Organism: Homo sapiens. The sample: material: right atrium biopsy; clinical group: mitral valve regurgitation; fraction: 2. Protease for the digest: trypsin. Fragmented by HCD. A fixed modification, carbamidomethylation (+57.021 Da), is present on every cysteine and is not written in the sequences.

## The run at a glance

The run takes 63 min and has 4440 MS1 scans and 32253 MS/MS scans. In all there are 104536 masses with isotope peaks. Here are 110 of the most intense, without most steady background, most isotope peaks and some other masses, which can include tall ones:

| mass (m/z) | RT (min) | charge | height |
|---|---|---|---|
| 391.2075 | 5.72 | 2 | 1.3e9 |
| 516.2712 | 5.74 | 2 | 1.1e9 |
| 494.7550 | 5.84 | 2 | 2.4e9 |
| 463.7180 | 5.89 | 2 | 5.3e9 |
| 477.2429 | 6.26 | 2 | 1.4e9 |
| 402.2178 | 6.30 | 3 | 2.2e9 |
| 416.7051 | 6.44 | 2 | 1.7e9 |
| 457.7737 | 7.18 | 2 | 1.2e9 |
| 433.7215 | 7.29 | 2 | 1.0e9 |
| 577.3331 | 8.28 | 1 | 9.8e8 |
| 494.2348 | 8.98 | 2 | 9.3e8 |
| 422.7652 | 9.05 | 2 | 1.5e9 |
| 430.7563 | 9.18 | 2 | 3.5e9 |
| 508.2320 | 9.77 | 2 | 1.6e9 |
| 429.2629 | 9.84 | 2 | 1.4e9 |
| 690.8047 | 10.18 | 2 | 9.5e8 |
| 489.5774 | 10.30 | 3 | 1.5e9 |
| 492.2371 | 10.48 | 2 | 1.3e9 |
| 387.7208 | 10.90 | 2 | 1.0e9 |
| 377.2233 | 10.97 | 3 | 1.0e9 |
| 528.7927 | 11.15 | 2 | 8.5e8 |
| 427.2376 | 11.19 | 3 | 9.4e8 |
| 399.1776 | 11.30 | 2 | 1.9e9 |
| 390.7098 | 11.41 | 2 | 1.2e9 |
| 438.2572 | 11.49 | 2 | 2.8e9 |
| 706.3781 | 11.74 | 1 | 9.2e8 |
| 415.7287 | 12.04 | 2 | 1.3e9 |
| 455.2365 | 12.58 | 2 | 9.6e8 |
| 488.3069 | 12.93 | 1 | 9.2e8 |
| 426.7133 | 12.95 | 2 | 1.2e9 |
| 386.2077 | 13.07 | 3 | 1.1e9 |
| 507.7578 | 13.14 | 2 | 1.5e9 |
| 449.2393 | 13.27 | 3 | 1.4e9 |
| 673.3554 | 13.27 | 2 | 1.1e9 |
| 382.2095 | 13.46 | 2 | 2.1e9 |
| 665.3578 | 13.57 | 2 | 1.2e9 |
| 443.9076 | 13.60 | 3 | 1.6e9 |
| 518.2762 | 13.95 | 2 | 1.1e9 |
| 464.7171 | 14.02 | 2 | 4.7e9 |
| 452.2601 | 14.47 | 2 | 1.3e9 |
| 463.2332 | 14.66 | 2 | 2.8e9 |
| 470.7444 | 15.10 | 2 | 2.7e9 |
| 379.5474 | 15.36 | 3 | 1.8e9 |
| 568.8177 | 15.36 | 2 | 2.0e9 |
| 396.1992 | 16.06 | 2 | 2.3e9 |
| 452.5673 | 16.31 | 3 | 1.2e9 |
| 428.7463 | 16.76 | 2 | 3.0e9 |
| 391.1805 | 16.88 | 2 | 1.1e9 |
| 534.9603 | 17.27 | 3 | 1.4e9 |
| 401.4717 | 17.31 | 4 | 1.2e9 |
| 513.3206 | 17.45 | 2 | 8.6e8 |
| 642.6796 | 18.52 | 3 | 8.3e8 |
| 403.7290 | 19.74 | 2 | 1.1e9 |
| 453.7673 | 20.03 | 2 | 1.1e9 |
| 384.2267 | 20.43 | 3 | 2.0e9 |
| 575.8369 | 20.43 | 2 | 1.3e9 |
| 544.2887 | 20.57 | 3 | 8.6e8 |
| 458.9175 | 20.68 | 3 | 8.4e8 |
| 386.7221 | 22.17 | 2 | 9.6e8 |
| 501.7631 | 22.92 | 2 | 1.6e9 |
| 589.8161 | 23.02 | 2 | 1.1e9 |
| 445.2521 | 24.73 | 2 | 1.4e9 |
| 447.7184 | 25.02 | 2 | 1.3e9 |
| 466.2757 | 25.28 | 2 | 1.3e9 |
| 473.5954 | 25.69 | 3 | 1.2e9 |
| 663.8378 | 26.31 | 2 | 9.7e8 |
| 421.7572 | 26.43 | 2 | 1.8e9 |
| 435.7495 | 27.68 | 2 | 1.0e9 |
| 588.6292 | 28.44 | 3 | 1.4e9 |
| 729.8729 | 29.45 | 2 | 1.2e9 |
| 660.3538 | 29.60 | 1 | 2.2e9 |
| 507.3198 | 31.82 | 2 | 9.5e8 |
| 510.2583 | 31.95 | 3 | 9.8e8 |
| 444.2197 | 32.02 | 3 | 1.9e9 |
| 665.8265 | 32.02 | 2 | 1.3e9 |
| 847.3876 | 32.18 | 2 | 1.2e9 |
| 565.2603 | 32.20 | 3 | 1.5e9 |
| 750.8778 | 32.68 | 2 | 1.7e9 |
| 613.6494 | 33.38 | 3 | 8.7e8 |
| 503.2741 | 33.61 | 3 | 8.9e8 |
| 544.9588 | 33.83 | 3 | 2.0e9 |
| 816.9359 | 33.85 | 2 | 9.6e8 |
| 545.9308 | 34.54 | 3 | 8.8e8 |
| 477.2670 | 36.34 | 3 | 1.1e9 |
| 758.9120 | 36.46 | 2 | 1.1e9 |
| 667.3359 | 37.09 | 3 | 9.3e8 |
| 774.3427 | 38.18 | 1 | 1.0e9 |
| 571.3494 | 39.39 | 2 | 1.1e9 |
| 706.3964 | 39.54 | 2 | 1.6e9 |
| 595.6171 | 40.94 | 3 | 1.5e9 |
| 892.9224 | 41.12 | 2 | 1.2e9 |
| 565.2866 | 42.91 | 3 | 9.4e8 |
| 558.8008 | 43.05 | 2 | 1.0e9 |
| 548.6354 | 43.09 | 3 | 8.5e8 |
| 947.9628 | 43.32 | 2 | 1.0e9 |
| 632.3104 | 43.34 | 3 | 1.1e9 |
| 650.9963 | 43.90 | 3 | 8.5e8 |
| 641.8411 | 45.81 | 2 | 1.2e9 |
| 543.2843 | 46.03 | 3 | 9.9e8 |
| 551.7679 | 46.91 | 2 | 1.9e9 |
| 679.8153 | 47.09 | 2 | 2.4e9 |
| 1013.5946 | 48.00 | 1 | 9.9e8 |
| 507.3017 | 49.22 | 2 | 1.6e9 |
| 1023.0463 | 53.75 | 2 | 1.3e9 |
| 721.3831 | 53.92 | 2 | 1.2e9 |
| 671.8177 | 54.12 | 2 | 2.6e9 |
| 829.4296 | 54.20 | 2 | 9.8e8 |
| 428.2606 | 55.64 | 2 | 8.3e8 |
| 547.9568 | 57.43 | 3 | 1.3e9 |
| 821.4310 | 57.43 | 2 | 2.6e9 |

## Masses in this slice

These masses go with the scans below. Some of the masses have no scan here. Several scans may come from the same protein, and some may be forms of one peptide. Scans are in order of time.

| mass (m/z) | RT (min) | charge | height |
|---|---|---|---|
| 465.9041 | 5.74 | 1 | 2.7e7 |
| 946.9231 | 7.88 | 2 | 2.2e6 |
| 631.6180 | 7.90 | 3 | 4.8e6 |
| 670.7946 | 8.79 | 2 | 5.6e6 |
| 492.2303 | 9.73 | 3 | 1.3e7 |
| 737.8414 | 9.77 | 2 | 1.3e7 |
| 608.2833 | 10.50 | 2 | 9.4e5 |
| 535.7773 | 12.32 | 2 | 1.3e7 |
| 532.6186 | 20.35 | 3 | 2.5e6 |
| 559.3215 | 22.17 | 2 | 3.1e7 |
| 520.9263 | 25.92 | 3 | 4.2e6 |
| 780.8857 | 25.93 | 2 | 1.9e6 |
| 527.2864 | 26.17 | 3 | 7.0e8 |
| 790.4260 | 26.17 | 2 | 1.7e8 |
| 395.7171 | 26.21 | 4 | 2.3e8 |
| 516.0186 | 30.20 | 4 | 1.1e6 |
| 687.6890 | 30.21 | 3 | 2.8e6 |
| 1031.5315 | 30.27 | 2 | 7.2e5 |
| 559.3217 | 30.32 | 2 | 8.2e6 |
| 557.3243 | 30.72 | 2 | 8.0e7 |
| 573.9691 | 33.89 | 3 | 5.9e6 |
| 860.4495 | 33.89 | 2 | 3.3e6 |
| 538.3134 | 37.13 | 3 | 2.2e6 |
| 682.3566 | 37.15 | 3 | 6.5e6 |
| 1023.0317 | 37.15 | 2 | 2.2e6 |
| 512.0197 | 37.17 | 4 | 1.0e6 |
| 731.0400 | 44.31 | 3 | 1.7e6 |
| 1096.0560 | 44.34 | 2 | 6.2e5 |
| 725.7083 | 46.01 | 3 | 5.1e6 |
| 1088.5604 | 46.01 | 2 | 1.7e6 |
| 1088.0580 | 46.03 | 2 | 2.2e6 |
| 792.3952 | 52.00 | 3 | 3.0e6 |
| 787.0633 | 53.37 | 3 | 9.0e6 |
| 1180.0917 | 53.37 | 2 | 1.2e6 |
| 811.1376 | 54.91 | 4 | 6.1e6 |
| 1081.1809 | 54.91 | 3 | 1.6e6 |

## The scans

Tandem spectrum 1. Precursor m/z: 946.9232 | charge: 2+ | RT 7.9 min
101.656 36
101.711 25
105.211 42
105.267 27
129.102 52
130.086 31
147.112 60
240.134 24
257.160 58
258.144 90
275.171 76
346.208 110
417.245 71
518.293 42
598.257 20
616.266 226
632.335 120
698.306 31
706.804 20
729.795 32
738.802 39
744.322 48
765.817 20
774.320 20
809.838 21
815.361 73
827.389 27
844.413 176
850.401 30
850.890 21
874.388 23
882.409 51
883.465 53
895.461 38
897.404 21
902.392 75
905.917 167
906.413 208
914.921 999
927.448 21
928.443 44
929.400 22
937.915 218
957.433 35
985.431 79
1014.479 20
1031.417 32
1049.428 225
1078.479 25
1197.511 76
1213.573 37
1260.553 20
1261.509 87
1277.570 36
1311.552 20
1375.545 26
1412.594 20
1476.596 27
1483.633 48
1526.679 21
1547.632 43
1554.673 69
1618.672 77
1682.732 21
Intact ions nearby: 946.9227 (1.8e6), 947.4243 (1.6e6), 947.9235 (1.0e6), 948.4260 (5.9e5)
Ion assignments: y_1-H2O = 129.10, y_1-NH3 = 130.09, y_1 = 147.11, y_2-H2O = 257.16, y_2-NH3 = 258.14, y_2 = 275.17, y_3 = 346.21, y_4 = 417.25, y_5 = 518.29, b_5-H2O = 598.26, b_5 = 616.27, y_6 = 632.34, b_13-H2O++ = 729.80, b_13++ = 738.80, b_6 = 744.32, b_14++ = 774.32, b_15++ = 809.84, b_7 = 815.36, y_8-NH3 = 827.39, y_8 = 844.41, b_8 = 902.39, precursor-CH4SO++ = 914.92, y_9-CH4SO = 927.45, precursor-H2O++ = 937.92, b_9-CH4SO = 985.43, y_10-CH4SO = 1014.48, b_9-H2O = 1031.42, b_9 = 1049.43, y_10 = 1078.48, b_11-CH4SO = 1197.51, y_12-CH4SO = 1213.57, y_12-NH3 = 1260.55, b_11 = 1261.51, y_12 = 1277.57, b_12-CH4SO = 1311.55, b_12 = 1375.55, b_13-CH4SO = 1412.59, b_13 = 1476.60, b_14-CH4SO = 1483.63, b_14 = 1547.63, b_15-CH4SO = 1554.67, b_15 = 1618.67, b_16-CH4SO = 1682.73
Top hit: ERNTDQASM(ox)PDNTAAQK 99%

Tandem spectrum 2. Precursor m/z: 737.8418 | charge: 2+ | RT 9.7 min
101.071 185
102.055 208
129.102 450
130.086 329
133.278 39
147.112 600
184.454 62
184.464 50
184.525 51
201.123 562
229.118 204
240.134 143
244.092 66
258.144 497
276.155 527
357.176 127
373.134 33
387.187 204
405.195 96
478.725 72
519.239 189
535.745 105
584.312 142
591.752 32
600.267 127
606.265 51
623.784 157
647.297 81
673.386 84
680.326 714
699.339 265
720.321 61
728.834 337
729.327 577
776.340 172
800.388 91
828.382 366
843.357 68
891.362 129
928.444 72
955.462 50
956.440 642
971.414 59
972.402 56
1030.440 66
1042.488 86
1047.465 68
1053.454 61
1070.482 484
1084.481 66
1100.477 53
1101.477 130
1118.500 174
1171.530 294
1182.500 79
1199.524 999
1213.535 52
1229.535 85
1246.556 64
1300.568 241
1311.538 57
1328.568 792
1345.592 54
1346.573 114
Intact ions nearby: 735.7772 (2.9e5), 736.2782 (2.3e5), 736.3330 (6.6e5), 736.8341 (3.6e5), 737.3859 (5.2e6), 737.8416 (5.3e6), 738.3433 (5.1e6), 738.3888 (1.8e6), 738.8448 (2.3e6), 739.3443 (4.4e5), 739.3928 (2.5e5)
Ion assignments: immonium Q = 101.07, immonium E = 102.06, y_1-H2O = 129.10, y_1-NH3 = 130.09, y_1 = 147.11, a_2 = 201.12, b_2 = 229.12, NE internal = 244.09, y_2-H2O = 258.14, y_2 = 276.16, b_3 = 357.18, DEQ internal = 373.13, y_3-H2O = 387.19, y_3 = 405.20, b_8++ = 478.73, y_4 = 519.24, b_9++ = 535.75, b_5 = 584.31, b_10-NH3++ = 591.75, b_10++ = 600.27, y_10++ = 623.78, y_5 = 647.30, y_11++ = 680.33, b_6 = 699.34, precursor-H2O++ = 728.83, precursor-NH3++ = 729.33, y_6 = 776.34, a_7 = 800.39, b_7 = 828.38, y_7 = 891.36, a_8 = 928.44, b_8 = 956.44, y_8-NH3 = 1030.44, a_9 = 1042.49, y_8 = 1047.47, b_9-NH3 = 1053.45, b_9 = 1070.48, y_9-NH3 = 1101.48, y_9 = 1118.50, a_10 = 1171.53, b_10-NH3 = 1182.50, b_10 = 1199.52, y_10-NH3 = 1229.54, y_10 = 1246.56, a_11 = 1300.57, b_11-NH3 = 1311.54, b_11 = 1328.57
Top hit: DLQARDEQNEEK 99%

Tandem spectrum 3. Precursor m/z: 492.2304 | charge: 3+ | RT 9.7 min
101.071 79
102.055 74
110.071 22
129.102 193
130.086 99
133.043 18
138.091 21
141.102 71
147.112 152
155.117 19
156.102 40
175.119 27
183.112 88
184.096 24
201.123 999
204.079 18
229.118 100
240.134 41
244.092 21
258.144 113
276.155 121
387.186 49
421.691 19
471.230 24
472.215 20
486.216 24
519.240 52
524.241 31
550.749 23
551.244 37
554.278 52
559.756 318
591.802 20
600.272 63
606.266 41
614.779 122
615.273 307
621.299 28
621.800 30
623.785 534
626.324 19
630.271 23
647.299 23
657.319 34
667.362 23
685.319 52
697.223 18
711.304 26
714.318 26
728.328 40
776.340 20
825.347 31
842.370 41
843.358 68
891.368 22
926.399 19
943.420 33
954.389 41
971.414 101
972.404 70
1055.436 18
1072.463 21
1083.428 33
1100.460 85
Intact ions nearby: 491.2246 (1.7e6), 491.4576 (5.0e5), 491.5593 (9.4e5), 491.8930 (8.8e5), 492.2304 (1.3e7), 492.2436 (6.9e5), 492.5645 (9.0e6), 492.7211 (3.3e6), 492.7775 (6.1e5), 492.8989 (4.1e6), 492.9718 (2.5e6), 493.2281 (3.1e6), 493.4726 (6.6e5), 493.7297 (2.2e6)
Same neutral mass as scan 2, in a different charge state and at about the same time. Recurring here: that scan's b_10++, y_1, y_2, y_4, y_5, y_6, y_7 and y_10++.
Ion assignments: immonium Q = 101.07, immonium E = 102.06, y_1-H2O = 129.10, y_1-NH3 = 130.09, y_1 = 147.11, a_2 = 201.12, b_2 = 229.12, NE internal = 244.09, y_2-H2O = 258.14, y_2 = 276.16, y_3-H2O = 387.19, QARD internal = 471.23, ARDE internal = 472.22, y_4 = 519.24, y_8++ = 524.24, y_9-H2O++ = 550.75, y_9-NH3++ = 551.24, y_9++ = 559.76, b_10++ = 600.27, y_10-H2O++ = 614.78, y_10-NH3++ = 615.27, y_10++ = 623.79, y_5-NH3 = 630.27, y_5 = 647.30, y_6 = 776.34, y_7 = 891.37
Top hit: DLQARDEQNEEK 99%

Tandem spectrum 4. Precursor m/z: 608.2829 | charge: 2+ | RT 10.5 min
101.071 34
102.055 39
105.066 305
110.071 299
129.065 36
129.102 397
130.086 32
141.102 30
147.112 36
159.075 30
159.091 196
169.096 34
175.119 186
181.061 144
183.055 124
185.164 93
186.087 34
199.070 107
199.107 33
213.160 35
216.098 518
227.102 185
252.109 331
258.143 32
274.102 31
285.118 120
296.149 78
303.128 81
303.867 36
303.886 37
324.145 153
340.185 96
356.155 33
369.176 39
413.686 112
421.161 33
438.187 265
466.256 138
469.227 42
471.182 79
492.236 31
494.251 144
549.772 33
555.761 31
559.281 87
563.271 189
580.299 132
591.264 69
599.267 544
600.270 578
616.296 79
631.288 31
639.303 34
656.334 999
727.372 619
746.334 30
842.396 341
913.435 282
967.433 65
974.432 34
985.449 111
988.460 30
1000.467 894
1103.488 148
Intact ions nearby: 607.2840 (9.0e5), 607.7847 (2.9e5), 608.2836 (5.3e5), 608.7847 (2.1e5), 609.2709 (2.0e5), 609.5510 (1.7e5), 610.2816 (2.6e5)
Ion assignments: immonium Q = 101.07, immonium E = 102.06, AP-CO internal = 141.10, SA internal = 159.08, AP internal = 169.10, y_1 = 175.12, b_2-NH3 = 199.07, PT internal = 199.11, b_2 = 216.10, SAD internal = 274.10, b_3-H2O = 285.12, b_3 = 303.13, b_4-H2O = 356.16, b_5-H2O = 471.18, y_11-H2O++ = 555.76, y_5 = 559.28, y_6-NH3 = 639.30, y_6 = 656.33, y_7 = 727.37, y_8 = 842.40, y_9 = 913.44, y_10 = 1000.47
Top hit: SQSADAPGPTER 99%

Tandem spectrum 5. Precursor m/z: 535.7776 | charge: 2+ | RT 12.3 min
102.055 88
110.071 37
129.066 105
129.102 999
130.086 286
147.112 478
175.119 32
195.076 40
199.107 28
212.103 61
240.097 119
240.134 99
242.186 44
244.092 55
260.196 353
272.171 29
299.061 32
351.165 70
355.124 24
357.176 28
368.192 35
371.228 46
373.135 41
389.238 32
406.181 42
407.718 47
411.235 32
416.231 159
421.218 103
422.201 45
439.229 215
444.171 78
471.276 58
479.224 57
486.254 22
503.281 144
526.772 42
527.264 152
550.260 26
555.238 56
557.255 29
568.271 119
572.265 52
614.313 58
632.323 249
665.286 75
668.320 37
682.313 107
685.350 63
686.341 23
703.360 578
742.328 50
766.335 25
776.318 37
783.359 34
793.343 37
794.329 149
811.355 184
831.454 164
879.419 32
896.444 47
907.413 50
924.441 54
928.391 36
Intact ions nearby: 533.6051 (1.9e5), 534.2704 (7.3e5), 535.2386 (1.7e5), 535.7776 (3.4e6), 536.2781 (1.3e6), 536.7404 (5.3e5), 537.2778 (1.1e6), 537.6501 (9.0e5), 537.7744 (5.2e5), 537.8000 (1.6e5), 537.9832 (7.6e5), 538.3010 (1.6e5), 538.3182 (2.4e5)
Ion assignments: immonium E = 102.06, y_1-H2O = 129.10, y_1-NH3 = 130.09, y_1 = 147.11, a_2 = 212.10, b_2 = 240.10, y_2-H2O = 242.19, EN internal = 244.09, y_2 = 260.20, b_3-NH3 = 351.17, ENE-H2O internal = 355.12, NEL internal = 357.18, b_3 = 368.19, y_3-H2O = 371.23, ENE internal = 373.14, y_3 = 389.24, b_7++ = 406.18, y_7-NH3++ = 407.72, a_4 = 411.24, y_7++ = 416.23, b_4-H2O = 421.22, b_4-NH3 = 422.20, b_4 = 439.23, AENE internal = 444.17, y_4-NH3 = 486.25, y_4 = 503.28, precursor-H2O++ = 526.77, precursor-NH3++ = 527.26, b_5-H2O = 550.26, b_5 = 568.27, y_5-H2O = 614.31, y_5 = 632.32, b_6-NH3 = 665.29, b_6 = 682.31, y_6-H2O = 685.35, y_6-NH3 = 686.34, y_6 = 703.36, a_7 = 783.36, b_7-H2O = 793.34, b_7-NH3 = 794.33, b_7 = 811.36, y_7 = 831.45, a_8 = 896.44, b_8-NH3 = 907.41, b_8 = 924.44
Top hit: (pyro)-QQKAENELK 99%

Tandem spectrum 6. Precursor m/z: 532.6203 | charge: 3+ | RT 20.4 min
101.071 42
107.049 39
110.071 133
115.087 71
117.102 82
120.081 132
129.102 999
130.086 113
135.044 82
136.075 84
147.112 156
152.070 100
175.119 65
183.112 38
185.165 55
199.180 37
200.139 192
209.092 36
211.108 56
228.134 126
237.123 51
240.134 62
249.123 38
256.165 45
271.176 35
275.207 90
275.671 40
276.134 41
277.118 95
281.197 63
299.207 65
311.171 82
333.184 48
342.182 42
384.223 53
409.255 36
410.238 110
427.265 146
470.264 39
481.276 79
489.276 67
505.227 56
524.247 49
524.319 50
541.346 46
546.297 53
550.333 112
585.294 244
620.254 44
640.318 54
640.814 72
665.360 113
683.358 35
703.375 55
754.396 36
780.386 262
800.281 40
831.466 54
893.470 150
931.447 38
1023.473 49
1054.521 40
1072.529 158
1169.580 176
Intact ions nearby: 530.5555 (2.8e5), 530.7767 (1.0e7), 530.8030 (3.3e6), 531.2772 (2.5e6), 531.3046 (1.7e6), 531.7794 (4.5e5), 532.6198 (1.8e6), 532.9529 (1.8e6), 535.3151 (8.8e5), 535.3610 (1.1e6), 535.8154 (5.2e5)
Ion assignments: nothing assigned
Top hit: no confident match

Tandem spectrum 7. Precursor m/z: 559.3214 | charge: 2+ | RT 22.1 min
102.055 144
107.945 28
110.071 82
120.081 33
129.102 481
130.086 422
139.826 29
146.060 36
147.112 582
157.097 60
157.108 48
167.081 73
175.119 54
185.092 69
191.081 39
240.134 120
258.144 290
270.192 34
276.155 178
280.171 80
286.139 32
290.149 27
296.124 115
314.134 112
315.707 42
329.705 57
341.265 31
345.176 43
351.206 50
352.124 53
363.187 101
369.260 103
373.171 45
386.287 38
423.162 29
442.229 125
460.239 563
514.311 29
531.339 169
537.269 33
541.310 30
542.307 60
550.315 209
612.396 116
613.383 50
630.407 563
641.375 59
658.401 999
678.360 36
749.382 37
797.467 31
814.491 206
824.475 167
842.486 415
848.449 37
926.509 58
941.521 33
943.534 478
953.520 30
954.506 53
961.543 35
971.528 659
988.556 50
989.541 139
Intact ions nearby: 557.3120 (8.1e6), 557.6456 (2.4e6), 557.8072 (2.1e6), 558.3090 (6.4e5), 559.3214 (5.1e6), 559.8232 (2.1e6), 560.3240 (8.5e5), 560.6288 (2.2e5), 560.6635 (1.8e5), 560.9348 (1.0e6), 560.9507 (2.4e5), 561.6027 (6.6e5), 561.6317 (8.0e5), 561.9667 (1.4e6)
Ion assignments: immonium E = 102.06, y_1-H2O = 129.10, y_1-NH3 = 130.09, y_1 = 147.11, PS-CO internal = 157.10, PS-H2O internal = 167.08, PS internal = 185.09, y_2-H2O = 258.14, b_2 = 270.19, y_2 = 276.16, b_4++ = 280.17, VW(kyn) internal = 290.15, PSE-H2O internal = 296.12, PSE internal = 314.13, b_5++ = 329.71, a_3 = 341.27, y_3-H2O = 345.18, y_3 = 363.19, b_3 = 369.26, y_4-H2O = 442.23, y_4 = 460.24, b_4-NH3 = 542.31, precursor-H2O++ = 550.32, a_5 = 630.41, b_5-NH3 = 641.38, b_5 = 658.40, y_6 = 749.38, a_7 = 814.49, b_7-H2O = 824.48, b_7 = 842.49, y_7 = 848.45, a_8 = 943.53, b_8-H2O = 953.52, b_8-NH3 = 954.51, b_8 = 971.53
Top hit: RLVW(kyn)VPSEK 90%

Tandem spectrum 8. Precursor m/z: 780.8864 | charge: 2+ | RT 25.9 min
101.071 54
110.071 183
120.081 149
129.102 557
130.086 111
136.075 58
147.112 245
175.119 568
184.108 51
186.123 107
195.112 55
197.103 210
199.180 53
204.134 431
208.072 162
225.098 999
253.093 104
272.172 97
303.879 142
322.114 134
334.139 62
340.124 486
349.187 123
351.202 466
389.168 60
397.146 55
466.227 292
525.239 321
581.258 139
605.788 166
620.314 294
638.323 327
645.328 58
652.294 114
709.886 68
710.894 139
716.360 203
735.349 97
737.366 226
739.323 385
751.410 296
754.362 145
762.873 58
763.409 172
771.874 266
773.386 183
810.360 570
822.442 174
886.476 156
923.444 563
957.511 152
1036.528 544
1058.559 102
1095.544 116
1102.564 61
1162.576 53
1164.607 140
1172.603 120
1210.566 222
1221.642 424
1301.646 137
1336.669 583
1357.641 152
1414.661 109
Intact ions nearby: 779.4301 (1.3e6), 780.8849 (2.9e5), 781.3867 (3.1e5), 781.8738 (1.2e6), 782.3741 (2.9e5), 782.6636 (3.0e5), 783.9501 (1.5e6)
Ion assignments: immonium H = 110.07, immonium F = 120.08, y_1-H2O = 129.10, y_1-NH3 = 130.09, y_1 = 147.11, y_2-H2O = 186.12, a_2 = 197.10, y_2 = 204.13, b_2 = 225.10, HD internal = 253.09, b_3-H2O = 322.11, b_3 = 340.12, y_3 = 351.20, b_4 = 397.15, y_4 = 466.23, b_5 = 525.24, y_5 = 581.26, b_12++ = 605.79, b_6-H2O = 620.31, b_6 = 638.32, y_6 = 652.29, y_14++ = 737.37, y_7 = 739.32, b_7 = 751.41, precursor-H2O++ = 771.87, y_8 = 810.36, b_8 = 822.44, y_9 = 923.44, y_10 = 1036.53, b_11 = 1095.54, b_12 = 1210.57, y_12 = 1221.64, y_13 = 1336.67, b_13 = 1357.64, b_14 = 1414.66
Top hit: SHDGKLLASADDFGK 99%

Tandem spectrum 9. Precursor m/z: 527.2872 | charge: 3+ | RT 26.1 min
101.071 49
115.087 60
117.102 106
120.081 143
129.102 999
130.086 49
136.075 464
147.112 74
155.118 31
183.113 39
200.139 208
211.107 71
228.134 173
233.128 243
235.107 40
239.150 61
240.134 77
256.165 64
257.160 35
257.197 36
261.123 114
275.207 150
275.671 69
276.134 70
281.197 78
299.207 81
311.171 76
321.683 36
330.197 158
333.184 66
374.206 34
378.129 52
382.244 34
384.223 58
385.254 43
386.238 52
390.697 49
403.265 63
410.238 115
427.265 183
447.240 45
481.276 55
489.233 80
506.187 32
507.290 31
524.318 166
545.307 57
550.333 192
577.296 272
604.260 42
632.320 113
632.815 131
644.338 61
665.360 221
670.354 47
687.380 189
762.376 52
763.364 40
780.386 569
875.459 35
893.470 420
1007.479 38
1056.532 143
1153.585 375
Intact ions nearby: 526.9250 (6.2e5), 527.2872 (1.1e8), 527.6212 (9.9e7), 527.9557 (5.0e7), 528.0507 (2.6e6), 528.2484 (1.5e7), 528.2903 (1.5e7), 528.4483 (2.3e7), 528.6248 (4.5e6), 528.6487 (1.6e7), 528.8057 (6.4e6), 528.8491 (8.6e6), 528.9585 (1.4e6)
Ion assignments: immonium Q = 101.07, immonium F = 120.08, y_1-H2O = 129.10, y_1-NH3 = 130.09, immonium Y = 136.08, y_1 = 147.11, b_2-NH3 = 183.11, b_2 = 200.14, VQ internal = 228.13, PY-CO internal = 233.13, QK internal = 257.16, y_2-H2O = 257.20, PY internal = 261.12, y_2 = 275.21, y_4++ = 275.67, FQ internal = 276.13, b_3-H2O = 281.20, b_3 = 299.21, y_5++ = 333.18, PYL internal = 374.21, DDF internal = 378.13, y_3-H2O = 385.25, y_3-NH3 = 386.24, y_6++ = 390.70, y_3 = 403.27, b_4-NH3 = 410.24, b_4 = 427.27, y_7++ = 447.24, PYLD internal = 489.23, DDFQ internal = 506.19, b_5-NH3 = 507.29, b_5 = 524.32, y_4 = 550.33, y_9++ = 577.30, PYLDD internal = 604.26, y_10-H2O++ = 632.32, y_10-NH3++ = 632.82, y_5 = 665.36, b_6-NH3 = 670.35, b_6 = 687.38, y_6-H2O = 762.38, y_6-NH3 = 763.36, y_6 = 780.39, y_7-H2O = 875.46, y_7 = 893.47, y_8 = 1056.53, y_9 = 1153.59
Top hit: AKVQPYLDDFQKK 99%

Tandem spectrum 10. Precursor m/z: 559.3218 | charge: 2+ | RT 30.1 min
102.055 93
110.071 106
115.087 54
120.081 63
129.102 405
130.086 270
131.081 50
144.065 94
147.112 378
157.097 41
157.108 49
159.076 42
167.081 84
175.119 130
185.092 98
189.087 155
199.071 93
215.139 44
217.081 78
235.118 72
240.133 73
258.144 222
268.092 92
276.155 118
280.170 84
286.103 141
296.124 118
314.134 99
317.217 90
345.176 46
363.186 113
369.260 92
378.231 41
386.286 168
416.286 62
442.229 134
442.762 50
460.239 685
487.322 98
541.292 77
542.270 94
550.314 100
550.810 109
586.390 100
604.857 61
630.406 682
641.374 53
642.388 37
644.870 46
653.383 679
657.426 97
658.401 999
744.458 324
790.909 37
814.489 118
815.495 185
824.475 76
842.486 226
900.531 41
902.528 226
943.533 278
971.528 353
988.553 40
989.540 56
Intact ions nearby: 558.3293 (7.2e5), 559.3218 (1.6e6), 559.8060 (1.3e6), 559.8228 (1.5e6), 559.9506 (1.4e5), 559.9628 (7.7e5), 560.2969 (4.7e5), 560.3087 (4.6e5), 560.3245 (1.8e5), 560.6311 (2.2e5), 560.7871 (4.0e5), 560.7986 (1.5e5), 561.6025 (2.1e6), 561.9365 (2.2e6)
The same precursor as scan 7, but 8 min later. Recurring here: scan 7's b_4++, b_5, b_7, b_8, y_1, y_2, y_3 and y_4.
Ion assignments: immonium E = 102.06, y_1-H2O = 129.10, y_1-NH3 = 130.09, y_1 = 147.11, PS-CO internal = 157.10, PS-H2O internal = 167.08, PS internal = 185.09, SE-CO internal = 189.09, SE-H2O internal = 199.07, SE internal = 217.08, y_2-H2O = 258.14, y_2 = 276.16, b_4++ = 280.17, PSE-H2O internal = 296.12, PSE internal = 314.13, y_3-H2O = 345.18, y_3 = 363.19, b_3 = 369.26, b_6++ = 378.23, y_4-H2O = 442.23, y_4 = 460.24, y_5-H2O = 541.29, precursor-H2O++ = 550.31, precursor-NH3++ = 550.81, a_5 = 630.41, b_5-NH3 = 641.37, b_5 = 658.40, a_7 = 814.49, b_7-H2O = 824.48, b_7 = 842.49, a_8 = 943.53, b_8 = 971.53
Top hit: RLVW(kyn)VPSEK 90%

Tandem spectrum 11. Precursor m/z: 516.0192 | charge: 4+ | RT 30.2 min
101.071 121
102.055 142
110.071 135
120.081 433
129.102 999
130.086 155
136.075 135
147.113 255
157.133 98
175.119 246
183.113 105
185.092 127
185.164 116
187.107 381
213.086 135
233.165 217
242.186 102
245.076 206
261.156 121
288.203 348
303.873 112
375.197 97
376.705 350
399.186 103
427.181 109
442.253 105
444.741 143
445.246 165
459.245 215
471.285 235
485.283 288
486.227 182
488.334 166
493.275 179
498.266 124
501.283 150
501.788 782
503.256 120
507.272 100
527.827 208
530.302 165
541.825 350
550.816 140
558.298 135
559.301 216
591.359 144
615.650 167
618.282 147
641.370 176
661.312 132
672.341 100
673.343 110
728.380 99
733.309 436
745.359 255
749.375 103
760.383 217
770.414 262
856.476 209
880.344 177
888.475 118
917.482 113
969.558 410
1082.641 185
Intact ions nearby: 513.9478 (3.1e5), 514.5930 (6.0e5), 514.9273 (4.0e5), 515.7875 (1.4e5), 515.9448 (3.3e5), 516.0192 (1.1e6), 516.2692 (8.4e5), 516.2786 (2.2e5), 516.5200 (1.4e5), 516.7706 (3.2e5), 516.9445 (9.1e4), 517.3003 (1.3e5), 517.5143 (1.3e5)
Ion assignments: immonium Q = 101.07, immonium E = 102.06, y_1-H2O = 129.10, y_1-NH3 = 130.09, y_1 = 147.11, b_2 = 242.19, y_2 = 261.16, y_3 = 375.20, b_8++ = 485.28, y_4-NH3 = 486.23, y_4 = 503.26, b_9++ = 541.83, b_10++ = 591.36, y_5 = 618.28, y_6 = 733.31, b_7 = 856.48, y_7 = 880.34, b_8 = 969.56, b_9 = 1082.64
Top hit: IKKLEDEILVM(ox)DDQNNK 99%

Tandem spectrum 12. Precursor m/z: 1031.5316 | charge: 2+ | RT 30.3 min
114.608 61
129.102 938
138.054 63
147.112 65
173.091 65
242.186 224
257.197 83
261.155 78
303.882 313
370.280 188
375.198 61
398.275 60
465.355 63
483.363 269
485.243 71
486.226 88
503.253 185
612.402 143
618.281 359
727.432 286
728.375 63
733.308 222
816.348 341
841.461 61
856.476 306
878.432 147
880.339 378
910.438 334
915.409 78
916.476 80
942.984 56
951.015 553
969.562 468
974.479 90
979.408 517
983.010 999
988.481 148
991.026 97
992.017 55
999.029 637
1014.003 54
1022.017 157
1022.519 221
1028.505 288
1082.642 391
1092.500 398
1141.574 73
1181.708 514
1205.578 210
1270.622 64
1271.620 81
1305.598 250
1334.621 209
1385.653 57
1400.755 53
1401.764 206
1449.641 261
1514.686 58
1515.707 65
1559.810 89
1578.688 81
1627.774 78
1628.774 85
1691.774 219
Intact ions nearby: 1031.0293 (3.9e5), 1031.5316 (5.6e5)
Ion assignments: y_1-H2O = 129.10, y_1 = 147.11, b_2 = 242.19, KK internal = 257.20, y_2 = 261.16, b_3 = 370.28, y_3 = 375.20, b_4-H2O = 465.36, b_4 = 483.36, y_4-H2O = 485.24, y_4-NH3 = 486.23, y_4 = 503.25, b_5 = 612.40, y_5 = 618.28, b_6 = 727.43, y_6 = 733.31, y_7-CH4SO = 816.35, b_7 = 856.48, y_15-CH4SO++ = 878.43, y_7 = 880.34, y_15++ = 910.44, y_8-CH4SO = 915.41, b_8 = 969.56, y_16++ = 974.48, y_8 = 979.41, precursor-CH4SO++ = 999.03, precursor-H2O++ = 1022.02, precursor-NH3++ = 1022.52, b_9 = 1082.64, y_9 = 1092.50, y_10-CH4SO = 1141.57, b_10 = 1181.71, y_10 = 1205.58, y_11-CH4SO = 1270.62, y_11-CH4SO isotope = 1271.62, y_11 = 1334.62, y_12-CH4SO = 1385.65, y_12 = 1449.64, y_13-CH4SO = 1514.69, y_13 = 1578.69, y_14-CH4SO = 1627.77, y_14-CH4SO isotope = 1628.77, y_14 = 1691.77
Top hit: IKKLEDEILVM(ox)DDQNNK as its M+1 isotope 99%

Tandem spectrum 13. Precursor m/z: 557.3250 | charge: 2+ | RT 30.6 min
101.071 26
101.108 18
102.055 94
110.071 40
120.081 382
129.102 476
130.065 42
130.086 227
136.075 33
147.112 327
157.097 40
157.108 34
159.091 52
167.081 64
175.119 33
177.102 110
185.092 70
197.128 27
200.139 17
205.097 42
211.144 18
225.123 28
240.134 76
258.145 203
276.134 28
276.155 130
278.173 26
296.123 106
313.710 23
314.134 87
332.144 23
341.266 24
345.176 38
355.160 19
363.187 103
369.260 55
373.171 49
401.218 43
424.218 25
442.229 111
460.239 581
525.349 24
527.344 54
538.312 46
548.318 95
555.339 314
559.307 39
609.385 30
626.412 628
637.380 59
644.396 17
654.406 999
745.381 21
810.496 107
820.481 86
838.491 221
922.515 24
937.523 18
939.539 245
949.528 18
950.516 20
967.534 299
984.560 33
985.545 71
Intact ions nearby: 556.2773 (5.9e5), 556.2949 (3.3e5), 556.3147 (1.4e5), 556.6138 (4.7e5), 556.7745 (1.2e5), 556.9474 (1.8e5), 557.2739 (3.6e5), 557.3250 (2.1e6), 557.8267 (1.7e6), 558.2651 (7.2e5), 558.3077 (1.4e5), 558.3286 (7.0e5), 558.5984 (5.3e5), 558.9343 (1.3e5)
Relative to scan 7, this peptide measures about 3.99 Da lighter. Shared peaks include that scan's b_3, y_1, y_2, y_3 and y_4. Moved by the same mass, divided by the ion's charge: scan 7's b_4++ to 278.17, b_5 to 654.41, b_7 to 838.49, b_8 to 967.53, y_6 to 745.38.
Ion assignments: immonium K = 101.11, immonium E = 102.06, y_1-H2O = 129.10, y_1-NH3 = 130.09, y_1 = 147.11, PS-CO internal = 157.10, immonium W = 159.09, PS-H2O internal = 167.08, PS internal = 185.09, VP internal = 197.13, y_2-H2O = 258.15, y_2 = 276.16, b_4++ = 278.17, PSE-H2O internal = 296.12, PSE internal = 314.13, a_3 = 341.27, y_3-H2O = 345.18, y_3 = 363.19, b_3 = 369.26, y_4-H2O = 442.23, y_4 = 460.24, a_4 = 527.34, b_4-NH3 = 538.31, precursor-H2O++ = 548.32, b_4 = 555.34, y_5 = 559.31, a_5 = 626.41, b_5-NH3 = 637.38, b_5 = 654.41, y_6 = 745.38, a_7 = 810.50, b_7-H2O = 820.48, b_7 = 838.49, a_8 = 939.54, b_8-H2O = 949.53, b_8-NH3 = 950.52, b_8 = 967.53
Top hit: RLVWVPSEK 99%

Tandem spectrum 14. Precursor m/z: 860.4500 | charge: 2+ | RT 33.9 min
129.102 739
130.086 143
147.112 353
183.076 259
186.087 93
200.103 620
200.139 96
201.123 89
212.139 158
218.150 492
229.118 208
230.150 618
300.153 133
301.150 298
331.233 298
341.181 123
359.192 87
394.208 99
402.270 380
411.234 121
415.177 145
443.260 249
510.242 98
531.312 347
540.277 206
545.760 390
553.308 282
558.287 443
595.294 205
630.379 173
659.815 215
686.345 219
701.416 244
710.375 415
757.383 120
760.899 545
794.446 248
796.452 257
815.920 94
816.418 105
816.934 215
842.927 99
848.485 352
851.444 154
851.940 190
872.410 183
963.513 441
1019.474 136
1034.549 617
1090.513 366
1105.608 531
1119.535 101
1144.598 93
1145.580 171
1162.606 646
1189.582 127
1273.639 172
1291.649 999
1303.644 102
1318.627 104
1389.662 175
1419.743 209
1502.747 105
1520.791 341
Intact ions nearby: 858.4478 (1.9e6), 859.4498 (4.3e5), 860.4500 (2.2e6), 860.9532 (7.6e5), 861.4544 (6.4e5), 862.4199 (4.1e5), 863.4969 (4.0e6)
Ion assignments: y_1-H2O = 129.10, y_1-NH3 = 130.09, y_1 = 147.11, b_2-NH3 = 183.08, b_2 = 200.10, y_2-H2O = 200.14, y_2-NH3 = 201.12, TK-H2O internal = 212.14, y_2 = 218.15, VE internal = 229.12, TK internal = 230.15, AVE internal = 300.15, b_3 = 301.15, y_3 = 331.23, TKE-H2O internal = 341.18, TKE internal = 359.19, y_4 = 402.27, b_4-H2O = 411.23, b_9++ = 510.24, y_5 = 531.31, b_5-H2O = 540.28, b_10++ = 545.76, b_5 = 558.29, b_11++ = 595.29, y_6 = 630.38, b_12++ = 659.82, b_6 = 686.35, y_7 = 701.42, y_13++ = 710.38, b_7 = 757.38, y_14++ = 760.90, y_15-H2O++ = 815.92, y_15-NH3++ = 816.42, y_8 = 848.49, precursor-H2O++ = 851.44, precursor-NH3++ = 851.94, b_8 = 872.41, y_9 = 963.51, b_9 = 1019.47, y_10 = 1034.55, b_10 = 1090.51, y_11-H2O = 1144.60, y_11-NH3 = 1145.58, y_11 = 1162.61, b_11 = 1189.58, y_12-H2O = 1273.64, y_12 = 1291.65, b_12 = 1318.63, b_13 = 1389.66, y_13 = 1419.74, b_14 = 1502.75, y_14 = 1520.79
Top hit: AQTKEQADFAVEALAK 99%

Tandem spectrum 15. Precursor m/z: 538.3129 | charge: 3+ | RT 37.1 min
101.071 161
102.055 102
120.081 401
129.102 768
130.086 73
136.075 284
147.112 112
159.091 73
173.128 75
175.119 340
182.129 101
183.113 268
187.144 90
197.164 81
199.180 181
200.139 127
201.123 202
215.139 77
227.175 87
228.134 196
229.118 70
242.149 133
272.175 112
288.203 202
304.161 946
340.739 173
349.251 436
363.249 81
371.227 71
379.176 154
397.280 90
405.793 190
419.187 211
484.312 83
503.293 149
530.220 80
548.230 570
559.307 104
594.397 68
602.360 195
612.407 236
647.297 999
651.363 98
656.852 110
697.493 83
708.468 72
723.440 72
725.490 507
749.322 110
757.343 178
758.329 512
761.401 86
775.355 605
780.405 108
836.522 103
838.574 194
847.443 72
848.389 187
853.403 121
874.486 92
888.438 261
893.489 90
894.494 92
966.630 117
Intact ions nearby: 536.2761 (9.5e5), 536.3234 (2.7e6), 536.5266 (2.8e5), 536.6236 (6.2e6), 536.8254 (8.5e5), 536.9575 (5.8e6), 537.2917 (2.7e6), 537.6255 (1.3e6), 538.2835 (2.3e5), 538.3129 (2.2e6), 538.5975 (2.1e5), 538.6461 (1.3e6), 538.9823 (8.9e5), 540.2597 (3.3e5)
Ion assignments: immonium Q = 101.07, immonium E = 102.06, y_1 = 175.12, IL-CO internal = 199.18, QV-CO internal = 200.14, VE-CO internal = 201.12, IL internal = 227.18, QV internal = 228.13, VE internal = 229.12, LQ internal = 242.15, y_2 = 304.16, b_6++ = 363.25, LKE internal = 371.23, y_6-H2O++ = 379.18, y_3 = 419.19, LKEI internal = 484.31, y_4-H2O = 530.22, y_4 = 548.23, b_5-H2O = 594.40, b_5 = 612.41, y_5 = 647.30, a_6 = 697.49, b_6-NH3 = 708.47, b_6 = 725.49, y_6-H2O = 757.34, y_6-NH3 = 758.33, y_6 = 775.36, b_7 = 838.57, y_7 = 888.44, b_8 = 966.63
Top hit: KLKEILLQVEDER 99%

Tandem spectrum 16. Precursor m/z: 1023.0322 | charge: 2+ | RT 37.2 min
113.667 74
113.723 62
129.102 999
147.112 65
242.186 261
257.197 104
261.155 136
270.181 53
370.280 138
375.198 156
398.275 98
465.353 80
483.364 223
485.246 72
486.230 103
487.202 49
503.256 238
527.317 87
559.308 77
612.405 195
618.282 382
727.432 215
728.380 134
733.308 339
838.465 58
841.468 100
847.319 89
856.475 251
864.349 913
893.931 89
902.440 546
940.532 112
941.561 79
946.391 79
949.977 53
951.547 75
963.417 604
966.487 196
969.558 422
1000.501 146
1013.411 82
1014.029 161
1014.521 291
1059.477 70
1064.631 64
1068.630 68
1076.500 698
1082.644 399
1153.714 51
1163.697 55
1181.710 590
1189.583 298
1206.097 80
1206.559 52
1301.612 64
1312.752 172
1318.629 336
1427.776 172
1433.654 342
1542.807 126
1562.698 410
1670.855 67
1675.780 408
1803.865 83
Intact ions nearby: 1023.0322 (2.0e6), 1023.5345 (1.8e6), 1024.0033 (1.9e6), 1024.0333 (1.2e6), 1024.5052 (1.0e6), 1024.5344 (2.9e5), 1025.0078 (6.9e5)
Against scan 11, the neutral mass is about 16.00 Da lighter. The peaks in common include scan 11's b_8, b_9, y_1, y_2, y_3, y_4, y_5 and y_6. Moved by the same mass: that scan's y_7 to 864.35.
Ion assignments: y_1-H2O = 129.10, y_1 = 147.11, b_2 = 242.19, KK internal = 257.20, y_2 = 261.16, b_3 = 370.28, y_3 = 375.20, b_4-H2O = 465.35, b_4 = 483.36, y_4-H2O = 485.25, y_4-NH3 = 486.23, LEDE internal = 487.20, y_4 = 503.26, b_5 = 612.41, y_5 = 618.28, b_6 = 727.43, y_6 = 733.31, b_7-H2O = 838.47, y_7-NH3 = 847.32, b_7 = 856.48, y_7 = 864.35, y_15-NH3++ = 893.93, y_15++ = 902.44, a_8 = 941.56, y_8-NH3 = 946.39, b_16++ = 949.98, b_8-H2O = 951.55, y_8 = 963.42, y_16++ = 966.49, b_8 = 969.56, precursor-H2O++ = 1014.03, precursor-NH3++ = 1014.52, y_9-NH3 = 1059.48, b_9-H2O = 1064.63, y_9 = 1076.50, b_9 = 1082.64, a_10 = 1153.71, b_10-H2O = 1163.70, b_10 = 1181.71, y_10 = 1189.58, y_11-NH3 = 1301.61, b_11 = 1312.75, y_11 = 1318.63, b_12 = 1427.78, y_12 = 1433.65, b_13 = 1542.81, y_13 = 1562.70, b_14 = 1670.86, y_14 = 1675.78, y_15 = 1803.87
Top hit: IKKLEDEILVMDDQNNK 99%

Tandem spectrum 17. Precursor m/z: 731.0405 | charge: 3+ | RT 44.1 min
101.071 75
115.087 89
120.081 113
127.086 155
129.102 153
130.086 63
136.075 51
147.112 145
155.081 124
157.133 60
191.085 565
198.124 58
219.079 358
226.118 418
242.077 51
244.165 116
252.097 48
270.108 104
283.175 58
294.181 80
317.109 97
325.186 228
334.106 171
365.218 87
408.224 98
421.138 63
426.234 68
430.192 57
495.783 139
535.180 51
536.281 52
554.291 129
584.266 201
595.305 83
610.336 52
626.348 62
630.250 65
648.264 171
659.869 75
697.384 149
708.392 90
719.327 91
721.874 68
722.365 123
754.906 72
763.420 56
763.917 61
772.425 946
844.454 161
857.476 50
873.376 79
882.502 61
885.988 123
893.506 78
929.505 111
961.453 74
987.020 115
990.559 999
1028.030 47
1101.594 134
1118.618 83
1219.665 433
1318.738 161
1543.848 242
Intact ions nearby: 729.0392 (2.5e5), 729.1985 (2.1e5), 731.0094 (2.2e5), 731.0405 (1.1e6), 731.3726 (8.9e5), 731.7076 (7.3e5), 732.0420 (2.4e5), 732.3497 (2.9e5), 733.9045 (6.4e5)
Ion assignments: immonium Q = 101.07, immonium F = 120.08, y_1-H2O = 129.10, y_1-NH3 = 130.09, y_1 = 147.11, b_2-CH4SO = 155.08, a_2 = 191.09, PQ-CO internal = 198.12, b_2 = 219.08, PQ internal = 226.12, b_3-CH4SO = 270.11, PGK internal = 283.18, y_2 = 294.18, DSGG internal = 317.11, PQV internal = 325.19, b_3 = 334.11, y_3 = 365.22, b_4 = 421.14, PQVT internal = 426.23, y_9++ = 495.78, b_6 = 535.18, PQVTQ internal = 554.29, b_7-CH4SO = 584.27, y_5 = 595.31, y_11++ = 610.34, PGKLTE internal = 626.35, b_7-H2O = 630.25, b_7 = 648.26, y_12++ = 659.87, y_6 = 708.39, y_14-H2O++ = 763.42, y_14-NH3++ = 763.92, y_14++ = 772.43, y_16++ = 857.48, b_9 = 873.38, y_17++ = 885.99, y_8 = 893.51, y_18++ = 929.51, y_19++ = 987.02, y_9 = 990.56, y_10-NH3 = 1101.59, y_10 = 1118.62, y_11 = 1219.67, y_12 = 1318.74, y_14 = 1543.85
Top hit: M(ox)ADSGGLPQVTQPGKLTEAFK 99%

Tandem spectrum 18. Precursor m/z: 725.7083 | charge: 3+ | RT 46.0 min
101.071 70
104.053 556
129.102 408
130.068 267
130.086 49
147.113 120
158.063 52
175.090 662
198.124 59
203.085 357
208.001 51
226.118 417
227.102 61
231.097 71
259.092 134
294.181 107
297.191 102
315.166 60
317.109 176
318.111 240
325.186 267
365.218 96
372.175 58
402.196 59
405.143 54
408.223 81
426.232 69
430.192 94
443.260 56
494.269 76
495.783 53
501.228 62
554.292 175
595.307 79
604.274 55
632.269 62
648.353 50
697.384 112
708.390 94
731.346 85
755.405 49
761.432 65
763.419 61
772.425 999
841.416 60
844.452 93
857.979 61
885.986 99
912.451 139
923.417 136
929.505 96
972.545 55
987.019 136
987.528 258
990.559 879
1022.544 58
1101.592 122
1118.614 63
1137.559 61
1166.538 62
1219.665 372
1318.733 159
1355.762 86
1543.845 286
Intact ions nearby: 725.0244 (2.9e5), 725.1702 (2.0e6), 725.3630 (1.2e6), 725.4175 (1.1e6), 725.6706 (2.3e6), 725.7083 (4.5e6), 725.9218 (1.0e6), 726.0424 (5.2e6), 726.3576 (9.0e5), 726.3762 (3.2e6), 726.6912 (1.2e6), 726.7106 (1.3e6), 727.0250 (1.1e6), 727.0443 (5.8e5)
Compared with scan 17, this peptide measures about 16.00 Da lighter. Recurring here: that scan's y_10, y_11, y_12, y_14, y_14++, y_17++, y_18++ and y_19++. Moved by the same mass: that scan's b_2 to 203.09, b_3 to 318.11, b_4 to 405.14, b_7 to 632.27.
Ion assignments: immonium Q = 101.07, immonium M = 104.05, y_1-H2O = 129.10, y_1-NH3 = 130.09, y_1 = 147.11, a_2 = 175.09, PQ-CO internal = 198.12, b_2 = 203.09, PQ internal = 226.12, TE internal = 231.10, y_2 = 294.18, SGGL internal = 315.17, DSGG internal = 317.11, b_3 = 318.11, PQV internal = 325.19, y_3 = 365.22, b_4 = 405.14, PQVT internal = 426.23, y_9++ = 495.78, PQVTQ internal = 554.29, y_5 = 595.31, a_7 = 604.27, b_7 = 632.27, y_6 = 708.39, y_14-H2O++ = 763.42, y_14++ = 772.43, y_17++ = 885.99, y_18++ = 929.51, y_9-H2O = 972.55, y_19++ = 987.02, y_19++ isotope = 987.53, y_9 = 990.56, y_20++ = 1022.54, y_10-NH3 = 1101.59, y_10 = 1118.61, y_11 = 1219.67, y_12 = 1318.73, y_14 = 1543.85
Top hit: MADSGGLPQVTQPGKLTEAFK 99%

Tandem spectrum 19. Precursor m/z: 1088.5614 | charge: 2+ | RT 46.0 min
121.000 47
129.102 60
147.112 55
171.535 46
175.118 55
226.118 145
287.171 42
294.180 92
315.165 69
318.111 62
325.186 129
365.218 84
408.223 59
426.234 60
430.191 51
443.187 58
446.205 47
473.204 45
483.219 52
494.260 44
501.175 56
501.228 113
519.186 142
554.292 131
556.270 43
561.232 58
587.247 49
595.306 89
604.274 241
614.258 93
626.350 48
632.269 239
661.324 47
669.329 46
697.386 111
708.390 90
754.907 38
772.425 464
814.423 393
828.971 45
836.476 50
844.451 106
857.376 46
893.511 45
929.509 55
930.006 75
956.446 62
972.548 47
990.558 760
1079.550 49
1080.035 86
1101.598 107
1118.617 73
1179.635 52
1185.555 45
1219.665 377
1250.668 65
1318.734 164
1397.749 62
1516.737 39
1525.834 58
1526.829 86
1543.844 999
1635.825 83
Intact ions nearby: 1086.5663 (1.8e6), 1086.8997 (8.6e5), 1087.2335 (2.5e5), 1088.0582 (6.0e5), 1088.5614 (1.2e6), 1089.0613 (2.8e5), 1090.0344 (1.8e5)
Ion assignments: y_1-H2O = 129.10, y_1 = 147.11, PQ internal = 226.12, y_2 = 294.18, SGGL internal = 315.17, b_3 = 318.11, PQV internal = 325.19, y_3 = 365.22, PQVT internal = 426.23, y_4 = 494.26, b_6-H2O = 501.18, b_6 = 519.19, PQVTQ internal = 554.29, y_5 = 595.31, a_7 = 604.27, b_7-H2O = 614.26, PGKLTE internal = 626.35, b_7 = 632.27, y_6 = 708.39, y_14++ = 772.43, y_15++ = 828.97, b_9 = 857.38, y_8 = 893.51, y_18++ = 929.51, y_18++ isotope = 930.01, b_10 = 956.45, y_9-H2O = 972.55, y_9 = 990.56, precursor-NH3++ = 1079.55, y_10-NH3 = 1101.60, y_10 = 1118.62, b_12 = 1185.56, y_11 = 1219.67, y_12 = 1318.73, y_14-H2O = 1525.83, y_14-NH3 = 1526.83, y_14 = 1543.84
Top hit: MADSGGLPQVTQPGKLTEAFK as its M+1 isotope 99%

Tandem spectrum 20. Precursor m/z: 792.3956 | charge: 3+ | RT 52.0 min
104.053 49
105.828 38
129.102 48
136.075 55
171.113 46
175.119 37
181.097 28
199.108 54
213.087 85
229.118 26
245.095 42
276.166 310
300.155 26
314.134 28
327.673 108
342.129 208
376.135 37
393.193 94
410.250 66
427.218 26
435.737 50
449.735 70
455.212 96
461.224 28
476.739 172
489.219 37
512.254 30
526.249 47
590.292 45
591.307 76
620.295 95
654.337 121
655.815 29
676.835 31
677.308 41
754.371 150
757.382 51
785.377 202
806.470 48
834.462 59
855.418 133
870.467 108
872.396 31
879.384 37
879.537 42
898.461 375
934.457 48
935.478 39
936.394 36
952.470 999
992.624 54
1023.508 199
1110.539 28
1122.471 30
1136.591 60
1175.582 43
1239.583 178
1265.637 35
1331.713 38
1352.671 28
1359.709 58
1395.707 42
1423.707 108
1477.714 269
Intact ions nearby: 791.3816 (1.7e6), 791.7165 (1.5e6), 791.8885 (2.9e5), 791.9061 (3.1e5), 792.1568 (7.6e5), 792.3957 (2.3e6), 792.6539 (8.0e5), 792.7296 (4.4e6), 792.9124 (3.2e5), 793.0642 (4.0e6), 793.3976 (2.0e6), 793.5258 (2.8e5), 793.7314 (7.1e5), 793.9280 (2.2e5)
Ion assignments: immonium M = 104.05, immonium Y = 136.08, PT-CO internal = 171.11, y_1 = 175.12, PT-H2O internal = 181.10, PT internal = 199.11, PD internal = 213.09, LD internal = 229.12, PM(ox) internal = 245.10, y_2 = 276.17, b_6++ = 327.67, PDE internal = 342.13, PM(ox)M internal = 376.14, b_7++ = 393.19, b_4 = 410.25, b_8++ = 449.74, IPDE internal = 455.21, y_8++ = 476.74, PM(ox)MI internal = 489.22, y_9++ = 512.25, PDELA internal = 526.25, y_5 = 591.31, b_11++ = 620.30, b_6 = 654.34, b_12++ = 676.84, PTYSLD internal = 677.31, y_6 = 754.37, a_7 = 757.38, b_7 = 785.38, b_8-CH4SO = 834.46, y_7 = 855.42, a_8 = 870.47, b_8 = 898.46, y_8-H2O = 934.46, y_8 = 952.47, y_9 = 1023.51, b_10 = 1110.54, y_10 = 1136.59, b_11-CH4SO = 1175.58, b_11 = 1239.58, y_11 = 1265.64, b_12 = 1352.67, b_13-CH4SO = 1359.71, a_13 = 1395.71, b_13 = 1423.71, y_13 = 1477.71
Top hit: GRPVPM(ox)MIPDELAPTYSLDTR 98%

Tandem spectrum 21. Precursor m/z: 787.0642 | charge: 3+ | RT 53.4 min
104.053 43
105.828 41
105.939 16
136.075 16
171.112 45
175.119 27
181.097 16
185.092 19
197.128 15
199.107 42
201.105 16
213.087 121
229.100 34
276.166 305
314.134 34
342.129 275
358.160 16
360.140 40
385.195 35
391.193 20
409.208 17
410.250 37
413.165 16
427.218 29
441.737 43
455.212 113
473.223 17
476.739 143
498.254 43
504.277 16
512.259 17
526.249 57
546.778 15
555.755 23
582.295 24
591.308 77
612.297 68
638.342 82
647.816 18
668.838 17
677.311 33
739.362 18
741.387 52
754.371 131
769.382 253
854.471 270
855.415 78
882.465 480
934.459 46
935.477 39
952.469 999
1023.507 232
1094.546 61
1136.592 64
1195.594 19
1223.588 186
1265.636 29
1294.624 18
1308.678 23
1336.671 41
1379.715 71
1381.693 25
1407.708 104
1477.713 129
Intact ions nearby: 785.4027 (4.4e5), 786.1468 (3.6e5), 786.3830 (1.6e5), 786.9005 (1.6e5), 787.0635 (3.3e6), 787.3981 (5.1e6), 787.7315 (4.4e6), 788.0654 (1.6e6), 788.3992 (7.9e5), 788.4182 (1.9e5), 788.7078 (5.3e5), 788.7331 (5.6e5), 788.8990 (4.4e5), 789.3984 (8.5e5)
Relative to scan 20, the neutral mass is about 15.99 Da lighter. Shared peaks include that scan's y_7, y_8, y_8++, y_9, y_9++, y_10, y_11 and y_13. Moved by the same mass, divided by the ion's charge: that scan's b_6 to 638.34, b_7 to 769.38, b_7++ to 385.20, b_8 to 882.47, b_8++ to 441.74.
Ion assignments: immonium M = 104.05, immonium Y = 136.08, PT-CO internal = 171.11, y_1 = 175.12, PT-H2O internal = 181.10, PD-CO internal = 185.09, PV internal = 197.13, PT internal = 199.11, PM-CO internal = 201.11, PD internal = 213.09, PM internal = 229.10, y_2 = 276.17, PDE internal = 342.13, DEL internal = 358.16, PMM internal = 360.14, b_7++ = 385.20, y_3 = 391.19, b_4 = 410.25, b_8++ = 441.74, IPDE internal = 455.21, PMMI internal = 473.22, y_8++ = 476.74, y_4 = 504.28, y_9++ = 512.26, PDELA internal = 526.25, y_5 = 591.31, b_11++ = 612.30, b_6 = 638.34, b_12++ = 668.84, PTYSLD internal = 677.31, y_13++ = 739.36, a_7 = 741.39, y_6 = 754.37, b_7 = 769.38, a_8 = 854.47, y_7 = 855.42, b_8 = 882.47, y_8-H2O = 934.46, y_8 = 952.47, y_9 = 1023.51, b_10 = 1094.55, y_10 = 1136.59, a_11 = 1195.59, b_11 = 1223.59, y_11 = 1265.64, a_12 = 1308.68, b_12 = 1336.67, a_13 = 1379.72, b_13 = 1407.71, y_13 = 1477.71
Top hit: GRPVPMMIPDELAPTYSLDTR 99%

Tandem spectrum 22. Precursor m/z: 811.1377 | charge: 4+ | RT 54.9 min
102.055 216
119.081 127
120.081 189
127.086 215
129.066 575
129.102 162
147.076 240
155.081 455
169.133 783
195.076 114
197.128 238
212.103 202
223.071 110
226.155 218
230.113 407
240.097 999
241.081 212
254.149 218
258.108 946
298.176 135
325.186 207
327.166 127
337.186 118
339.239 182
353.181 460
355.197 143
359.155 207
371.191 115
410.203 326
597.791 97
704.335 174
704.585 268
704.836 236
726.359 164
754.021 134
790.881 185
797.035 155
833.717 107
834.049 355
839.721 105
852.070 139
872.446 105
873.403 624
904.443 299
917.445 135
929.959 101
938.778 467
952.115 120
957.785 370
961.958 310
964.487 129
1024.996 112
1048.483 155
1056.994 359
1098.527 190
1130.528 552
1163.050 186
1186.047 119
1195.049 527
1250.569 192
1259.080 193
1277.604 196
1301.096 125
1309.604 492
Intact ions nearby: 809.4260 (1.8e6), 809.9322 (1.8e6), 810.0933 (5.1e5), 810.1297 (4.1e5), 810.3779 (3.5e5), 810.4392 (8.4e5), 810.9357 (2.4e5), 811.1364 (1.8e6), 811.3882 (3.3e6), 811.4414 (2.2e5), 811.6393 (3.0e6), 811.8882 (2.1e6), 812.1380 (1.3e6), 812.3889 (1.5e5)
Ion assignments: a_1 = 102.06, immonium F = 120.08, GP-CO internal = 127.09, y_1-H2O = 129.10, GP internal = 155.08, PV-CO internal = 169.13, PV internal = 197.13, a_2 = 230.11, b_2-H2O = 240.10, b_2-NH3 = 241.08, GPV internal = 254.15, b_2 = 258.11, PVT internal = 298.18, b_3-H2O = 353.18, GPVT internal = 355.20, TQE internal = 359.16, b_3 = 371.19, b_4-H2O = 410.20, y_10++ = 597.79, y_12++ = 726.36, y_18+++ = 754.02, y_13++ = 790.88, y_19+++ = 797.04, y_20+++ = 839.72, y_15-CH4SO++ = 872.45, y_21+++ = 873.40, y_15++ = 904.44, y_16-CH4SO++ = 929.96, y_23+++ = 938.78, y_24+++ = 957.79, y_16++ = 961.96, y_8 = 964.49, y_17-CH4SO++ = 1025.00, y_17-NH3++ = 1048.48, y_17++ = 1056.99, y_18-CH4SO++ = 1098.53, y_18++ = 1130.53, y_19-CH4SO++ = 1163.05, y_19-H2O++ = 1186.05, y_19++ = 1195.05, y_20-NH3++ = 1250.57, y_20++ = 1259.08, y_21-CH4SO++ = 1277.60, y_21-NH3++ = 1301.10, y_21++ = 1309.60
Top hit: EQLGPVTQEFW(kyn)DNLEKETEGLRQEM(ox)SK 90%

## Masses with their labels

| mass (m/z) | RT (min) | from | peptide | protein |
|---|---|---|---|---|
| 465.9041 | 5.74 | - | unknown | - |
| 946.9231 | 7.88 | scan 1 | ERNTDQASM(ox)PDNTAAQK | MYH11 (or a close relative) |
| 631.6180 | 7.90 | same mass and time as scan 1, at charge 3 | ERNTDQASM(ox)PDNTAAQK | MYH11 (or a close relative) |
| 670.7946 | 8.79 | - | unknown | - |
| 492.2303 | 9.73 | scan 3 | DLQARDEQNEEK | MYH11 |
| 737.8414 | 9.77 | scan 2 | DLQARDEQNEEK | MYH11 |
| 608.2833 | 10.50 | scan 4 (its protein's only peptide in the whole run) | SQSADAPGPTER | HOMER3 (rests on one peptide) |
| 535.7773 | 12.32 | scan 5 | (pyro)-QQKAENELK | MYH11 |
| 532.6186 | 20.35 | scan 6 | unknown | - |
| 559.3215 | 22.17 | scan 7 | RLVW(kyn)VPSEK | MYH11 |
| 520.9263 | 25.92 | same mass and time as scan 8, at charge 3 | SHDGKLLASADDFGK | EML2 |
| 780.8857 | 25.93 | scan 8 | SHDGKLLASADDFGK | EML2 |
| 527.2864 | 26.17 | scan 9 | AKVQPYLDDFQKK | APOA1 |
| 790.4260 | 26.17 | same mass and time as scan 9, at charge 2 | AKVQPYLDDFQKK | APOA1 |
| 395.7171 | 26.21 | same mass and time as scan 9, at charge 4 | AKVQPYLDDFQKK | APOA1 |
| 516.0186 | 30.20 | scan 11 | IKKLEDEILVM(ox)DDQNNK | MYH11 |
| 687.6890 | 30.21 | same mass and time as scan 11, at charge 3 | IKKLEDEILVM(ox)DDQNNK | MYH11 |
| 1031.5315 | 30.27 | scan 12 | IKKLEDEILVM(ox)DDQNNK as its M+1 isotope | MYH11 |
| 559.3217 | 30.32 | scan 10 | RLVW(kyn)VPSEK | MYH11 |
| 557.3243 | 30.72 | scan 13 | RLVWVPSEK | MYH11 |
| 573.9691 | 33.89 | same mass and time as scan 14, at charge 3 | AQTKEQADFAVEALAK | MYH11 (or a close relative) |
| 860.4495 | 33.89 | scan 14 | AQTKEQADFAVEALAK | MYH11 (or a close relative) |
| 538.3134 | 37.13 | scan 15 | KLKEILLQVEDER | MYH11 |
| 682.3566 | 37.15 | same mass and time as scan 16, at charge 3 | IKKLEDEILVMDDQNNK | MYH11 |
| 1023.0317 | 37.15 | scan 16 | IKKLEDEILVMDDQNNK | MYH11 |
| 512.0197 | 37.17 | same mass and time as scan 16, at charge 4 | IKKLEDEILVMDDQNNK | MYH11 |
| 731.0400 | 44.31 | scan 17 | M(ox)ADSGGLPQVTQPGKLTEAFK | NDRG4 |
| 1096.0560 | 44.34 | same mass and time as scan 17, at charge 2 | M(ox)ADSGGLPQVTQPGKLTEAFK | NDRG4 |
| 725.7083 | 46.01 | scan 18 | MADSGGLPQVTQPGKLTEAFK | NDRG4 |
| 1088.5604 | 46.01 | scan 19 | MADSGGLPQVTQPGKLTEAFK as its M+1 isotope | NDRG4 |
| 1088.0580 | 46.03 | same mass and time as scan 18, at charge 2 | MADSGGLPQVTQPGKLTEAFK | NDRG4 |
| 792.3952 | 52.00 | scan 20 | GRPVPM(ox)MIPDELAPTYSLDTR | EML2 |
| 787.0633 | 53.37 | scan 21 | GRPVPMMIPDELAPTYSLDTR | EML2 |
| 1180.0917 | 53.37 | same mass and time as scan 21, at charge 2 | GRPVPMMIPDELAPTYSLDTR | EML2 |
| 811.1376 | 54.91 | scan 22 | EQLGPVTQEFW(kyn)DNLEKETEGLRQEM(ox)SK | APOA1 |
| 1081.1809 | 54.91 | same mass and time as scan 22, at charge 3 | EQLGPVTQEFW(kyn)DNLEKETEGLRQEM(ox)SK | APOA1 |

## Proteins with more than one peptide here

- Scans 1, 2, 3, 5, 7, 10, 11, 12, 13, 14, 15 and 16: 7 peptides of Myosin-11 (MYH11, P35749). These scans cover residues 34-42, 364-380, 411-426, 868-876, 980-996, 1579-1590 and 1850-1862 of its 1972 residues. 2 of the peptides could also come from a close relative.
- Scans 8, 20 and 21: 2 peptides of Echinoderm microtubule-associated protein-like 2 (EML2, O95834). These scans cover residues 27-47 and 582-596 of its 649 residues.
- Scans 9 and 22: 2 peptides of Apolipoprotein A-I (APOA1, P02647). These scans cover residues 86-112 and 119-131 of its 267 residues.